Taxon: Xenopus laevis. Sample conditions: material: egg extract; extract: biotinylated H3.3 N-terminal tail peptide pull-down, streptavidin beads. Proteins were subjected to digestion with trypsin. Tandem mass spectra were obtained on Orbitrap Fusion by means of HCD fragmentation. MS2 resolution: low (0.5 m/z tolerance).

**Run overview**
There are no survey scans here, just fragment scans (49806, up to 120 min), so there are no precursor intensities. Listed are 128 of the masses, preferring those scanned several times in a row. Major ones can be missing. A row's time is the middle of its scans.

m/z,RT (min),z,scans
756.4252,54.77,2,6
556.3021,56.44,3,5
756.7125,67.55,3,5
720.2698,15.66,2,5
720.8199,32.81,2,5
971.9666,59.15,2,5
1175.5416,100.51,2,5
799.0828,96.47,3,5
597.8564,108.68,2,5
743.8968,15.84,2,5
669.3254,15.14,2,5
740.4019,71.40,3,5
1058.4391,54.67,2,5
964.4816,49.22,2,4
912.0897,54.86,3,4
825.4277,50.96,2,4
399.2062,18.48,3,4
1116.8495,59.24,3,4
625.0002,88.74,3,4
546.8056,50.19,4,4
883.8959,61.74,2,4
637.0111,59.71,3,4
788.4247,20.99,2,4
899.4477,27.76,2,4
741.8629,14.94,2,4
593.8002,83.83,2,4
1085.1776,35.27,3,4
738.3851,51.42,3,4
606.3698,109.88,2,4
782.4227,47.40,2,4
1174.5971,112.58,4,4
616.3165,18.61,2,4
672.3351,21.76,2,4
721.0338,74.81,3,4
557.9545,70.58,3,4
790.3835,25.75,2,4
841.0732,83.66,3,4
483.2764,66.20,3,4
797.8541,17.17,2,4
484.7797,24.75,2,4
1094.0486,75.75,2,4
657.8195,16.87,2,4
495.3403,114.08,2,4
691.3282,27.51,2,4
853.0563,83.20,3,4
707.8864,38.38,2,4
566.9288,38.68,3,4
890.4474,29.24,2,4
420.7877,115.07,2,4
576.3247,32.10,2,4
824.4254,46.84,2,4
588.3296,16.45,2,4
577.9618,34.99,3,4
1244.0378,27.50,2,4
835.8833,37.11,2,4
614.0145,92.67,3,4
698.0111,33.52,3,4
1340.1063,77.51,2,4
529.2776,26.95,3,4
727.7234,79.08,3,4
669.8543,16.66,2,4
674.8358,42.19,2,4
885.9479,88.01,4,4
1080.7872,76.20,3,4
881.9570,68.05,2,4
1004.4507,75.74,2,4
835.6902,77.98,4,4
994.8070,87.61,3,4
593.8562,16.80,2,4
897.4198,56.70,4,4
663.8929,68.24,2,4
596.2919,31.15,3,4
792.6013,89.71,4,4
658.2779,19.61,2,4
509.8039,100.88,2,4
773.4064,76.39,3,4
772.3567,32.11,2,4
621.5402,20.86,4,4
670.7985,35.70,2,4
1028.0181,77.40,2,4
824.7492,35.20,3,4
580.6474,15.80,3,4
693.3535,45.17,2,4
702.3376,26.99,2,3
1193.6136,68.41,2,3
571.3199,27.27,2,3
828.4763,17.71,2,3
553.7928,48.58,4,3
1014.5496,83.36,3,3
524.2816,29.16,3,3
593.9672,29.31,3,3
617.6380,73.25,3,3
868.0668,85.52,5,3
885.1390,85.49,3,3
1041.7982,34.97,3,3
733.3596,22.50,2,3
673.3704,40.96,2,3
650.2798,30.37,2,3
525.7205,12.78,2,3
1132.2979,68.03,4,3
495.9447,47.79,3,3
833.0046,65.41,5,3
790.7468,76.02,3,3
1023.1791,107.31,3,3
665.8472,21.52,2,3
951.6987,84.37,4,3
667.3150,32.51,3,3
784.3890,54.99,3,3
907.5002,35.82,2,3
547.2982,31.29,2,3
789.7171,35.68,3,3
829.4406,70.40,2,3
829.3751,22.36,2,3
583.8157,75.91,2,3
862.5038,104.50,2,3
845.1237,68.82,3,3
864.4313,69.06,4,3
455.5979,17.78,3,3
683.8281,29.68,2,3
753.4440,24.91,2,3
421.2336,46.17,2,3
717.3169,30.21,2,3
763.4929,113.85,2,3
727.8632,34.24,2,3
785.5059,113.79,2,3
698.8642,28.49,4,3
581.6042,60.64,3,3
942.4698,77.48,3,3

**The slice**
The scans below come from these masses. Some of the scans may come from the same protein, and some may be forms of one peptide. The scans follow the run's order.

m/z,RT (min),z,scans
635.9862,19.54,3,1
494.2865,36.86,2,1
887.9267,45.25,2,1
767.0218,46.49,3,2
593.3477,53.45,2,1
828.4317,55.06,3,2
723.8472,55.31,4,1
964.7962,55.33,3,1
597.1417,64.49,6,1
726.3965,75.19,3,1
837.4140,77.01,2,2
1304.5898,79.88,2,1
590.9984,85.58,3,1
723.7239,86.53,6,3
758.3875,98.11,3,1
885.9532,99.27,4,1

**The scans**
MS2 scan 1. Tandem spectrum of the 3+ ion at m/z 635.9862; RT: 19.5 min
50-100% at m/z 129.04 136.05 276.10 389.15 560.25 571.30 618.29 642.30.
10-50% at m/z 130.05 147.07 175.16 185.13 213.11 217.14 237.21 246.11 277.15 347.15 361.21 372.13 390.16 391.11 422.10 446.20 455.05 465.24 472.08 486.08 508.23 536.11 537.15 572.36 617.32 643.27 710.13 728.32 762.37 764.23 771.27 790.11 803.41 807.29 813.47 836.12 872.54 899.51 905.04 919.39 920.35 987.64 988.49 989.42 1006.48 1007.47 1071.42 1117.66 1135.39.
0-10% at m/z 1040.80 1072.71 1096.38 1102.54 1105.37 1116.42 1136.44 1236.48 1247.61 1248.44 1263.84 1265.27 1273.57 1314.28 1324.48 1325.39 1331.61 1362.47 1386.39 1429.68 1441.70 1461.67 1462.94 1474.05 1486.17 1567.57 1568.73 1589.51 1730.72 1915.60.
Assigned peaks: y1-H2O at 129.04; y1 at 147.07; a2 at 185.13; b2 at 213.11; y2 at 276.10; y3 at 347.15; y4 at 446.20; b4 at 465.24; y6 at 642.30; a7 at 762.37; y7 or b14-H2O^2+ at 771.27; y14^2+ at 790.11; b8 at 919.39; b8 M+1 at 920.35; b9-H2O at 988.49; b9 at 1006.48; y10 at 1116.42; b10 at 1135.39; b10 M+1 at 1136.44; a11 at 1236.48; y13 at 1441.70
Interpretation: VIDHPVEESEEPVVAEK
Estimated probability: 0.99
Lower-ranked matches: none
Protein: Serine/threonine-protein kinase VRK1 (vrk1.L, A0A1L8F9N0)

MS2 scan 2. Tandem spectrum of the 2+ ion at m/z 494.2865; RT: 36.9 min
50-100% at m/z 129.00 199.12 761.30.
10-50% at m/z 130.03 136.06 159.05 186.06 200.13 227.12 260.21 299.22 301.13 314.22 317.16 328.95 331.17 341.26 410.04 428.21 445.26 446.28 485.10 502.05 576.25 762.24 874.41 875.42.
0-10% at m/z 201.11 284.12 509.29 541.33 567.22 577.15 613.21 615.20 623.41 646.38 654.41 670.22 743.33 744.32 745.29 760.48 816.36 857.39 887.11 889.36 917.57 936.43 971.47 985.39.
Assigned peaks: a2 at 199.12; b2 at 227.12; y2 at 260.21; b3 at 284.12; y3-NH3 at 314.22; y3 at 331.17; y4-NH3 at 428.21; y4 at 445.26; p-H2O^2+ at 485.10; y5 at 576.25; y5 M+1 at 577.15; y7-H2O at 743.33; y7-NH3 at 744.32; y7 at 761.30; y7 M+1 at 762.24; y8-NH3 at 857.39; y8 at 874.41; y8 M+1 at 875.42
Interpretation: ILGQMNAKL
Estimated probability: 0.99
Lower-ranked matches: none
Protein: Hydroxysteroid dehydrogenase-like protein 2 (hsdl2, Q6PAY8)

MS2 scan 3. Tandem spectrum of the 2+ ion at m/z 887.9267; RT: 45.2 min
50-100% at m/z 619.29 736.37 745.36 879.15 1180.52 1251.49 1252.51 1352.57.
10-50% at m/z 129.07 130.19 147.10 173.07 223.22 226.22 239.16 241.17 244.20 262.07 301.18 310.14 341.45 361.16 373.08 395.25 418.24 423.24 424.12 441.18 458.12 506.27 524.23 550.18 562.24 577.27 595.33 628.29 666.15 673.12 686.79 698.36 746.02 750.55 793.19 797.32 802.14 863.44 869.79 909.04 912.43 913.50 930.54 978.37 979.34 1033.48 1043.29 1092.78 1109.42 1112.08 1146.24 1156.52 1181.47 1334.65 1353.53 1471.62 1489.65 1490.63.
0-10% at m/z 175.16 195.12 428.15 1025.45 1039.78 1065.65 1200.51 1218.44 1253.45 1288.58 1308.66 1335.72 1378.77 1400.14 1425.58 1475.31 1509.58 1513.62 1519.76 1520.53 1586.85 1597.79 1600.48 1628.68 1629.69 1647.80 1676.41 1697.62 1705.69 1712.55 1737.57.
Assigned peaks: y1-H2O at 129.07; y1 at 147.10; b2 at 173.07; y2 at 262.07; y3 at 361.16; a4 at 395.25; y4 at 418.24; b4 at 423.24; b4 M+1 at 424.12; b5-H2O at 506.27; b5 at 524.23; y6 at 562.24; b6-H2O at 577.27; b6 at 595.33; y7 at 619.29; b7 at 666.15; y15^2+ at 745.36; b8 at 797.32; y16^2+ at 802.14; y9 at 863.44; p-H2O^2+ at 879.15; b9 at 912.43; y10 at 978.37; y10 M+1 at 979.34; b10-H2O at 1025.45; b10 at 1043.29; y11 at 1109.42; b11 at 1156.52; y12 at 1180.52; y12 M+1 at 1181.47; y13 at 1251.49; y13 M+1 at 1252.51; y14 at 1352.57; y14 M+1 at 1353.53; y15-H2O at 1471.62; y15 at 1489.65; y15 M+1 at 1490.63; b16 at 1513.62; b17 at 1628.68; b17 M+1 at 1629.69
Interpretation: TAIHTAAMDMLGGSGVDK
Estimated probability: 0.99
Lower-ranked matches: none
Protein: Hydroxysteroid dehydrogenase-like protein 2 (hsdl2, Q6PAY8)

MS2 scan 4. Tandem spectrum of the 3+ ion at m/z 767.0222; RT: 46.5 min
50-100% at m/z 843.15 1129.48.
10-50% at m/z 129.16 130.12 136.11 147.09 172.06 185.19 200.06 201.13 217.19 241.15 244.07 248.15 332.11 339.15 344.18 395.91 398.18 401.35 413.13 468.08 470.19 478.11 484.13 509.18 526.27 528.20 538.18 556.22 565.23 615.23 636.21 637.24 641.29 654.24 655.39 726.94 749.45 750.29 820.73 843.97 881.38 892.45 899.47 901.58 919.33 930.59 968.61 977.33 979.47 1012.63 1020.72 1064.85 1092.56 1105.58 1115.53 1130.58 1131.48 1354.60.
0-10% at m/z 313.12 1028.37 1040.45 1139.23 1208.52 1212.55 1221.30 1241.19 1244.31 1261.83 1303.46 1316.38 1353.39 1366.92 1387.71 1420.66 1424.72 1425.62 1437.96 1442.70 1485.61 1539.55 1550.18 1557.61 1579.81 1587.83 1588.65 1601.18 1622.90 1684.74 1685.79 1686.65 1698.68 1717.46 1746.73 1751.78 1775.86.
Assigned peaks: y1-H2O at 129.16; imm Y at 136.11; y1 at 147.09; b2 at 172.06; b3-H2O at 241.15; y2 at 248.15; y4 at 478.11; b5-H2O at 484.13; y9^2+ at 565.23; b6 at 615.23; y5 at 641.29; y14^2+ at 843.15; y15^2+ at 899.47; y7 at 919.33; y18^2+ at 1064.85; y9 at 1129.48; y9 M+1 at 1130.58; y12 at 1424.72; y13 at 1587.83; y13 M+1 at 1588.65; y14 at 1684.74
Interpretation: NGSENLPYASHPIDYYTETK
Estimated probability: 0.99
Lower-ranked matches: none
Protein: Sterol-4-alpha-carboxylate 3-dehydrogenase, decarboxylating (nsdhl.L, Q5M7D2)

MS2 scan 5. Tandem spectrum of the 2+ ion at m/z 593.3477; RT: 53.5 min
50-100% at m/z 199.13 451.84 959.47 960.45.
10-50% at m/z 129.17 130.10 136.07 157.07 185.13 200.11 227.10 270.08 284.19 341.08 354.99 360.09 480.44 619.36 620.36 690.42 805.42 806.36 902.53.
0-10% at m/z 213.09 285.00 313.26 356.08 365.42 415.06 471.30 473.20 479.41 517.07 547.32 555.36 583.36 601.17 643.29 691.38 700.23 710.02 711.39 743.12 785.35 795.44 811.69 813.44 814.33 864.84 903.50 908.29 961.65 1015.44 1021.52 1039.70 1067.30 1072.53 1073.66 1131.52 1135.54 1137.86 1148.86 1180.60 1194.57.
Assigned peaks: y1-H2O at 129.17; imm Y at 136.07; a2 at 199.13; b2 at 227.10; b3 at 284.19; y8^2+ at 451.84; y9-H2O^2+ at 471.30; y9^2+ at 480.44; y5 at 619.36; y5 M+1 at 620.36; y6 at 690.42; y6 M+1 at 691.38; y7 at 805.42; y7 M+1 at 806.36; y8 at 902.53; y9 at 959.47; y9 M+1 at 960.45; b10-H2O at 1021.52; b10 at 1039.70; y10 at 1072.53
Interpretation: IIGPDAPYVIK
Estimated probability: 0.99
Lower-ranked matches: none
Protein: Serine/threonine-protein kinase VRK1 (vrk1.L, A0A1L8F9N0)

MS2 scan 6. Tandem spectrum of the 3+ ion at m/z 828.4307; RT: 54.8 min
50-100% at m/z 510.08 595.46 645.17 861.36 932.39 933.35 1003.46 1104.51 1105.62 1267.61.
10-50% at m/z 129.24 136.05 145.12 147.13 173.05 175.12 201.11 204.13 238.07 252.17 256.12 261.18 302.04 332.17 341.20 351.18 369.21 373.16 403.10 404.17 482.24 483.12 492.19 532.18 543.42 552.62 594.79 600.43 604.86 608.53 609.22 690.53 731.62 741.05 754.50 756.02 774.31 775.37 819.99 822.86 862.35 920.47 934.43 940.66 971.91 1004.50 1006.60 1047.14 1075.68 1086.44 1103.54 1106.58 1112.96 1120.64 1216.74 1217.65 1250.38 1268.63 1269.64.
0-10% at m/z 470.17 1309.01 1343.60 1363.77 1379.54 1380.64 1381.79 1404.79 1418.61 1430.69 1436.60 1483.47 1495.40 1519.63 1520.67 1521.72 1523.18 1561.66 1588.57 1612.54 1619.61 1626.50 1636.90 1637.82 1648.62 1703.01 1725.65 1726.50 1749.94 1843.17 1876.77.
Assigned peaks: imm Y at 136.05; a2 at 145.12; y1 at 147.13; b2 at 173.05; y2 at 204.13; y3 at 261.18; b3 at 302.04; y4 at 332.17; b4 at 373.16; y5 at 403.10; b5-H2O at 492.19; b5 at 510.08; y6 at 532.18; y12^2+ at 552.62; b12^2+ at 609.22; y7 at 645.17; b13^2+ at 690.53; b14^2+ at 741.05; y8 at 774.31; y9 at 861.36; y9 M+1 at 862.35; b18^2+ at 920.47; y10 at 932.39; y10 M+1 at 933.35; y11 at 1003.46; y11 M+1 at 1004.50; y21-H2O^2+ at 1047.14; y12-H2O or b11-NH3 at 1086.44; b11 at 1103.54; y12 at 1104.51; y12 M+1 at 1105.62; b12 at 1216.74; y13 at 1267.61; y13 M+1 at 1268.63; b13 at 1379.54; y14 at 1380.64; y14 M+1 at 1381.79; y16-H2O at 1520.67
Interpretation: TAEAHPKLPGTIYTAASEIEAAGGK
Estimated probability: 0.99
Lower-ranked matches: none
Protein: Hydroxysteroid dehydrogenase-like protein 2 (hsdl2, Q6PAY8)

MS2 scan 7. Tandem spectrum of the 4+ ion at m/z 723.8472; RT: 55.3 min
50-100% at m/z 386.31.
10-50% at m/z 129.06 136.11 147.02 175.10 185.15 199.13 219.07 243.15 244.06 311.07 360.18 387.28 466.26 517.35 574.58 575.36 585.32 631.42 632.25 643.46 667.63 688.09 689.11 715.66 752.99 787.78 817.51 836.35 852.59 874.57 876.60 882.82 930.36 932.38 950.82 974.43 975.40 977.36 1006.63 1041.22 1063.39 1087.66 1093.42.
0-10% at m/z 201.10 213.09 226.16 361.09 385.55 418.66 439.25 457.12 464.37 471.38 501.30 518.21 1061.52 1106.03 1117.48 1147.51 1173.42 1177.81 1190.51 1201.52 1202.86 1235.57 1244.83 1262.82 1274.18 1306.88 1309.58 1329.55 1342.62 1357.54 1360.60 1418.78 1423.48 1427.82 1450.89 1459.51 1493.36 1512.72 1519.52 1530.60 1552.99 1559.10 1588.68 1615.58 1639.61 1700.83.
Assigned peaks: y1 at 175.10; y6^2+ at 386.31; b4-NH3 at 439.25; y8^2+ at 517.35; b5 at 585.32; y10^2+ at 631.42; y11^2+ at 688.09; y13^2+ at 787.78; b8 or b16^2+ at 930.36; b9 or b18^2+ at 1061.52; b10-NH3 at 1173.42; b10 at 1190.51; y11-NH3 at 1357.54
Interpretation: KVVEETEDMEQAELIDFDPSQQRR
Estimated probability: 0.90
Lower-ranked matches: none
Protein: DnaJ homolog subfamily A member 1 (dnaja1.L, Q8AVG6)

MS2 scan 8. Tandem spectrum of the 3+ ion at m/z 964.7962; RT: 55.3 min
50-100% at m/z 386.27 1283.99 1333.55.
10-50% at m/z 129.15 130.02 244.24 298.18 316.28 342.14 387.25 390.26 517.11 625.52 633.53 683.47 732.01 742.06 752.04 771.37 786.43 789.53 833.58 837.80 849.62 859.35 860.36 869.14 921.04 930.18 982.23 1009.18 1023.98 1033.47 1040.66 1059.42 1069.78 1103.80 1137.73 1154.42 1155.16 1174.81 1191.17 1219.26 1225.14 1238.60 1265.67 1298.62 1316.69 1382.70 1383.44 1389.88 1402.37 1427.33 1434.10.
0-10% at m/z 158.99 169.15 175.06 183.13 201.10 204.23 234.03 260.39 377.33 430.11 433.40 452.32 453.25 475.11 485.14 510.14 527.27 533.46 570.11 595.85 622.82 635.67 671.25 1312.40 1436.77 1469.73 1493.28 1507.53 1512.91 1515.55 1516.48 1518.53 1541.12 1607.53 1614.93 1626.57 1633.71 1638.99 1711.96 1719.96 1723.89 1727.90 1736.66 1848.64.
Assigned peaks: y1 at 175.06; y6^2+ at 386.27; b10^2+ at 595.85; y6 at 771.37; b8 or b16^2+ at 930.18; y16^2+ at 982.23; y8 at 1033.47; y18^2+ at 1103.80; y19^2+ at 1154.42; y20^2+ at 1219.26; y21^2+ at 1283.99; y22^2+ at 1333.55; y23^2+ at 1382.70; b13 at 1518.53; b15-NH3 at 1727.90
Interpretation: KVVEETEDMEQAELIDFDPSQQRR
Estimated probability: 0.99
Lower-ranked matches: none
Protein: DnaJ homolog subfamily A member 1 (dnaja1.L, Q8AVG6)

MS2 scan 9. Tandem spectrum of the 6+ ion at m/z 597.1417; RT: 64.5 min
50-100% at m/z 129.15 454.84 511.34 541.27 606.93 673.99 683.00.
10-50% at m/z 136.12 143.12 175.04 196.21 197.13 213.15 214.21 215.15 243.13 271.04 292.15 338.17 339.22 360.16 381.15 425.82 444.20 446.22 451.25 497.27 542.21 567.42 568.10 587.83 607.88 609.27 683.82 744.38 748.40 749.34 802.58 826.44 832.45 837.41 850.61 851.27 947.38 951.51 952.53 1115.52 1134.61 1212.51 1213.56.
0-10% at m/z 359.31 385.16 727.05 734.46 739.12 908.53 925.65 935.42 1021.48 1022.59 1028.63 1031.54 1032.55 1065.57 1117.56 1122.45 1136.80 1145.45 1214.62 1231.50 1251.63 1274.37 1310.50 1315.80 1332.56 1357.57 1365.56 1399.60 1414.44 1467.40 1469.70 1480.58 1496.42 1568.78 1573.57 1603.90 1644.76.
Assigned peaks: imm Y at 136.12; y1 at 175.04; b2 at 243.13; y5^2+ at 271.04; y4 at 444.20; b7^2+ at 454.84; b8^2+ at 511.34; y5 at 541.27; y5 M+1 at 542.21; y15^3+ at 567.42; b9^2+ at 568.10; y11^2+ at 606.93; b11^2+ at 683.00; y13^2+ at 744.38; b12^2+ at 748.40; b14^2+ at 826.44; y7 at 832.45; y15^2+ at 850.61; b7 at 908.53; y8 at 947.38; b8 at 1021.48; b8 M+1 at 1022.59; y10 at 1115.52; b9-NH3 at 1117.56; b9 at 1134.61; y11 at 1212.51; y11 M+1 at 1213.56; y13-H2O at 1469.70
Interpretation: LEEERHNLITEMVGLNPDFKPPADYKPPATR
Estimated probability: 0.99
Lower-ranked matches: none
Protein: Branchpoint-bridging protein (XELAEV_18024162mg, A0A974CX82)

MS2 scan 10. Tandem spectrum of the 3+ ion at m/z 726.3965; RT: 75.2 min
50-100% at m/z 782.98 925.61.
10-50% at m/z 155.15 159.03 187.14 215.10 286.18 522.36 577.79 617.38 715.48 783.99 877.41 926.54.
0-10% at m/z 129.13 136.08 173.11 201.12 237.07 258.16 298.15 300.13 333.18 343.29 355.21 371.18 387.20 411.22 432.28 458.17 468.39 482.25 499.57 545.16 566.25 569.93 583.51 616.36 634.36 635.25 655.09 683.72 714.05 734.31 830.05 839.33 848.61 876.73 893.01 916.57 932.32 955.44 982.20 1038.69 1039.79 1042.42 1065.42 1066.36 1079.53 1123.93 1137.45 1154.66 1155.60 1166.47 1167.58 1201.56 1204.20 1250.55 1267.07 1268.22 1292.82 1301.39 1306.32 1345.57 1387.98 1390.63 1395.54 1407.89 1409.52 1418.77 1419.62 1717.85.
Assigned peaks: a2 at 187.14; b2 at 215.10; y2-H2O at 286.18; a3 at 300.13; y3 at 432.28; b5 at 482.25; y14^3+ at 522.36; y10^2+ at 577.79; y17^3+ at 617.38; y11^2+ at 634.36; y13^2+ at 734.31; y14^2+ at 782.98; y15^2+ at 848.61; y16^2+ at 877.41; y17^2+ at 925.61; y18^2+ at 982.20; y19^2+ at 1038.69; y10 at 1154.66; b14 at 1387.98
Interpretation: TIIPGMPTVIPPGLSRDQER
Estimated probability: 0.99
Lower-ranked matches: none
Protein: Branchpoint-bridging protein (XELAEV_18024162mg, A0A974CX82)

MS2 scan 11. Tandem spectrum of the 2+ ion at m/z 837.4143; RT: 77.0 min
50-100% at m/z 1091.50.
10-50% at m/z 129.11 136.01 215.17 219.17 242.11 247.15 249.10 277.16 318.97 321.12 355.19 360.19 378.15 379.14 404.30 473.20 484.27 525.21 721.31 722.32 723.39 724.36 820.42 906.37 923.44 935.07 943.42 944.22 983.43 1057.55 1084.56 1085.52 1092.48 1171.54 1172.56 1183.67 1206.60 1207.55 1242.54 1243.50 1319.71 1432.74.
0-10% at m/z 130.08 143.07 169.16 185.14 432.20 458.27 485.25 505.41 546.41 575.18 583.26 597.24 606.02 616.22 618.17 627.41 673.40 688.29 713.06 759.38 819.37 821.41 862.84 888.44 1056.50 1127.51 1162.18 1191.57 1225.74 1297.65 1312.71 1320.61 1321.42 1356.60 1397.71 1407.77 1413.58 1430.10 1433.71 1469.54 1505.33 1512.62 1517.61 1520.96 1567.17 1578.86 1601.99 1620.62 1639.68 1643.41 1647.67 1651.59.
Assigned peaks: y1-H2O at 129.11; imm Y at 136.01; b3 at 318.97; y3 at 321.12; b4 at 432.20; y4 at 484.27; y5 at 597.24; b6 at 618.17; y8 at 943.42; y9 at 1056.50; y10 at 1171.54; y11 at 1242.54; y11 M+1 at 1243.50
Interpretation: FGNLADINMTLYSSK
Estimated probability: 0.90
Lower-ranked matches: none
Protein: Glycine--tRNA ligase (gars1.L, Q6DEA1)

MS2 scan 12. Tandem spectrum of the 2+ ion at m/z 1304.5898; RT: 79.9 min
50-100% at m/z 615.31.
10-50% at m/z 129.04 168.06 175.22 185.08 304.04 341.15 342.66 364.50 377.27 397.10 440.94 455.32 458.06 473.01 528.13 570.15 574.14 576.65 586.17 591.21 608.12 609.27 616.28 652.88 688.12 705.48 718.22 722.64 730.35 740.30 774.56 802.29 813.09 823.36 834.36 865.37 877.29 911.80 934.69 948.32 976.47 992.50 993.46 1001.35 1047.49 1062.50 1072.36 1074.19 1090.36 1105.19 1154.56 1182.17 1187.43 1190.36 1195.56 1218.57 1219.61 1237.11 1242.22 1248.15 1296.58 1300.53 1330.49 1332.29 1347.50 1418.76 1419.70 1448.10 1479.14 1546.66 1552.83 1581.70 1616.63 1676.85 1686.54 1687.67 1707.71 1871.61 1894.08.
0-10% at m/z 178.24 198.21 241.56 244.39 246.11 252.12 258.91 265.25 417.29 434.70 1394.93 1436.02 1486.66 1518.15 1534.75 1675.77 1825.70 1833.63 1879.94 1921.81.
Assigned peaks: y1 at 175.22; y5 at 615.31; y5 M+1 at 616.28; y6 at 730.35; b7 at 802.29; y7 at 877.29; y8 at 992.50; b9 at 1062.50; y9 at 1105.19; b10 at 1190.36; y10 at 1218.57; y10 M+1 at 1219.61; y11 at 1347.50; y12 at 1418.76; b13-NH3 at 1486.66; y13 at 1546.66; b14 at 1616.63; y14 at 1675.77; y14 M+1 at 1676.85; y16 at 1921.81
Interpretation: VVEETEDMEQAELIDFDPSQQR
Estimated probability: 0.99
Lower-ranked matches: none
Protein: DnaJ homolog subfamily A member 1 (dnaja1.L, Q8AVG6)

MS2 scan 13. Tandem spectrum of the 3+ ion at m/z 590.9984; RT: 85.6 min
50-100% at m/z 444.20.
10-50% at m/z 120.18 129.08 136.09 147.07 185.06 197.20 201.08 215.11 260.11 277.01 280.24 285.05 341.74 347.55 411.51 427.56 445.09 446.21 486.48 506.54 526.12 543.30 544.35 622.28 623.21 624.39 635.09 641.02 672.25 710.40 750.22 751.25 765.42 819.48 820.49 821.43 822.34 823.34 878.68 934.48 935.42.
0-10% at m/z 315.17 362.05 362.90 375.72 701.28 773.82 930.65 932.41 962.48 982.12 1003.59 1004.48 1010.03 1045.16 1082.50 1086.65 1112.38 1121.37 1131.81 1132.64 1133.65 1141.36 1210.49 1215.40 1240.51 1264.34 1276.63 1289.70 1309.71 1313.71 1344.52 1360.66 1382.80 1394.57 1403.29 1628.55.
Assigned peaks: imm F at 120.18; y1-H2O at 129.08; y1 at 147.07; a2 at 215.11; y2 at 260.11; b7-H2O^2+ or b7-NH3^2+ at 411.51; y4 at 444.20; y4 M+1 at 445.09; y5 at 543.30; b5-H2O at 622.28; y11^2+ at 635.09; y6 at 672.25; b6-H2O at 750.22; b6-H2O M+1 at 751.25; y13^2+ at 765.42; y7 at 819.48; y14^2+ at 821.43; y8 at 932.41; b8-H2O at 934.48; y9 at 1003.59; b9-NH3 at 1082.50; y10 at 1131.81; b10-H2O at 1210.49
Interpretation: ELLFHQALFEVPSLK
Estimated probability: 0.99
Lower-ranked matches: none
Protein: Nuclear receptor-binding protein (nrbp1.L, A0A8J1KL80)

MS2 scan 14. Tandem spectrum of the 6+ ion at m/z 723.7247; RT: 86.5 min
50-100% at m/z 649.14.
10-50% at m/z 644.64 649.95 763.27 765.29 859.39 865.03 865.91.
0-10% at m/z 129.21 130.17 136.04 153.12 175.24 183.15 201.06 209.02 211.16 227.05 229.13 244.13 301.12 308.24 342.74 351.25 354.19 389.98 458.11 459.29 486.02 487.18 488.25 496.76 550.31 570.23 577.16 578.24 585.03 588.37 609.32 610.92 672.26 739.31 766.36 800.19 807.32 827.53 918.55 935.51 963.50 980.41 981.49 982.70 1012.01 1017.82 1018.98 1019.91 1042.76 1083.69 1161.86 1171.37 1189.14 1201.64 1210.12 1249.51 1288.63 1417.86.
Assigned peaks: none made
Interpretation: no peptide assigned

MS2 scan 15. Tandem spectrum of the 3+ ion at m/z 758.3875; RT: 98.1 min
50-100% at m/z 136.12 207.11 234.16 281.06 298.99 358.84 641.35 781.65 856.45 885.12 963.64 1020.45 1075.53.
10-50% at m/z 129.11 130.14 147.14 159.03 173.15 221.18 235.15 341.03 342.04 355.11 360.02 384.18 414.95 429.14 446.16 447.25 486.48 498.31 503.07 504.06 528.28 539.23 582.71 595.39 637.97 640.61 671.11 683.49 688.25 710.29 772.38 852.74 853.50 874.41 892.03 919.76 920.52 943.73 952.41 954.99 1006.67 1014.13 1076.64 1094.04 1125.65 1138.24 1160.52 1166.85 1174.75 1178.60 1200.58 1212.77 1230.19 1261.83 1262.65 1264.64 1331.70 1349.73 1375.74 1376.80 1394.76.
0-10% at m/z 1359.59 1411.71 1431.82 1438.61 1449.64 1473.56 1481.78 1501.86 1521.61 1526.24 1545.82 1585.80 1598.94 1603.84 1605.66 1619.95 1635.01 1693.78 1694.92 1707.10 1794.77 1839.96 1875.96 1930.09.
Assigned peaks: y1-H2O at 129.11; imm Y at 136.12; y1 at 147.14; imm W at 159.03; a2 at 207.11; y2 at 234.16; y4 at 446.16; y13^2+ at 688.25; y14^2+ at 781.65; y17^2+ at 919.76; y18^2+ at 963.64; b19^2+ or y19^2+ at 1020.45; y10 at 1075.53; y10 M+1 at 1076.64; y11 at 1174.75; y12 at 1261.83; y12 M+1 at 1262.65; y13 at 1375.74; b16-H2O at 1694.92
Interpretation: FSLSGGYWNSVSDIAKDLVSK
Estimated probability: 0.99
Lower-ranked matches: none
Protein: Ribosomal protein S6 kinase (rps6ka3.L, Q9PTN1)

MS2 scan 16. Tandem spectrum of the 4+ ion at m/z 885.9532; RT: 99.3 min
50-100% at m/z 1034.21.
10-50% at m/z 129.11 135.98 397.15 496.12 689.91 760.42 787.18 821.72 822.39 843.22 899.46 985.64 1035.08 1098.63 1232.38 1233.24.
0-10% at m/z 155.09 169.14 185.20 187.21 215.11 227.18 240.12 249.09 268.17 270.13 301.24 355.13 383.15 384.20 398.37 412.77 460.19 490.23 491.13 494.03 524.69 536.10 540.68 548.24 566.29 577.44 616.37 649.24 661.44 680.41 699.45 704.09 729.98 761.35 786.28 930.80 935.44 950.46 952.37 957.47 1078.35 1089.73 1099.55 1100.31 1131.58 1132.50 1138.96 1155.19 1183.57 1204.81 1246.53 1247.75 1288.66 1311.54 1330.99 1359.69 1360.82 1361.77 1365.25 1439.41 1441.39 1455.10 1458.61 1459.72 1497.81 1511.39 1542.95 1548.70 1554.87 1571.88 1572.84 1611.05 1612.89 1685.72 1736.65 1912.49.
Assigned peaks: a2 at 187.21; b2 at 215.11; y4 at 536.10; y9^2+ at 566.29; b6 at 649.24; y11^2+ at 680.41; y18^3+ at 689.91; y12^2+ at 729.98; y6 at 760.42; y6 M+1 at 761.35; b15^2+ or y13^2+ at 786.28; y14^2+ at 843.22; y15^2+ at 899.46; y16^2+ at 957.47; y17^2+ or b19^2+ at 985.64; y18^2+ at 1034.21; b10 at 1078.35; y19-H2O^2+ at 1089.73; y19^2+ at 1098.63; y9 at 1131.58; y20^2+ at 1155.19; y21^2+ at 1183.57; y22^2+ or b12 at 1232.38; y10 at 1246.53; y11 at 1359.69; y12 at 1458.61; b27^2+ at 1459.72; y27^2+ at 1511.39
Interpretation: ITFTGEGDQEPGLEPGDIIIVLDQKDHSLFTR
Estimated probability: 0.99
Lower-ranked matches: none
Protein: DnaJ homolog subfamily A member 1 (dnaja1.L, Q8AVG6)

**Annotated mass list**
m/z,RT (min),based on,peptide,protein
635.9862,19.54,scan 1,VIDHPVEESEEPVVAEK,vrk1.L
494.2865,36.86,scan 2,ILGQMNAKL,hsdl2
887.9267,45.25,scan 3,TAIHTAAMDMLGGSGVDK,hsdl2
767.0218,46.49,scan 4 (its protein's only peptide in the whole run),NGSENLPYASHPIDYYTETK,nsdhl.L (rests on one peptide)
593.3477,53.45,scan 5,IIGPDAPYVIK,vrk1.L
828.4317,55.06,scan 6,TAEAHPKLPGTIYTAASEIEAAGGK,hsdl2
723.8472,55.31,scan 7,KVVEETEDMEQAELIDFDPSQQRR,dnaja1.L
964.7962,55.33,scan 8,KVVEETEDMEQAELIDFDPSQQRR,dnaja1.L
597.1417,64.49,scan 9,LEEERHNLITEMVGLNPDFKPPADYKPPATR,Branchpoint-bridging protein (A0A974CX82)
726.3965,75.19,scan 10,TIIPGMPTVIPPGLSRDQER,Branchpoint-bridging protein (A0A974CX82)
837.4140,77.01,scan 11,FGNLADINMTLYSSK,gars1.L
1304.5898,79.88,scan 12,VVEETEDMEQAELIDFDPSQQR,dnaja1.L
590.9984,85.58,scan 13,ELLFHQALFEVPSLK,nrbp1.L
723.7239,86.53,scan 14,unassigned,-
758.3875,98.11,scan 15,FSLSGGYWNSVSDIAKDLVSK,rps6ka3.L
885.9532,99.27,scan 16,ITFTGEGDQEPGLEPGDIIIVLDQKDHSLFTR,dnaja1.L

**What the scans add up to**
- Scans 1 and 5: 2 peptides of Serine/threonine-protein kinase VRK1 (vrk1.L, A0A1L8F9N0). These scans cover residues 60-70 and 360-376 of its 409 residues.
- Scans 2, 3 and 6: 3 peptides of Hydroxysteroid dehydrogenase-like protein 2 (hsdl2, Q6PAY8). These scans cover residues 43-67, 199-216 and 409-417 of its 417 residues.
- Scans 7, 8, 12 and 16: 3 peptides of DnaJ homolog subfamily A member 1 (dnaja1.L, Q8AVG6). These scans cover residues 224-255 and 352-375 of its 401 residues.
- Scans 9 and 10: 2 peptides of Branchpoint-bridging protein (XELAEV_18024162mg, A0A974CX82). These scans cover residues 100-119 and 174-204 of its 650 residues.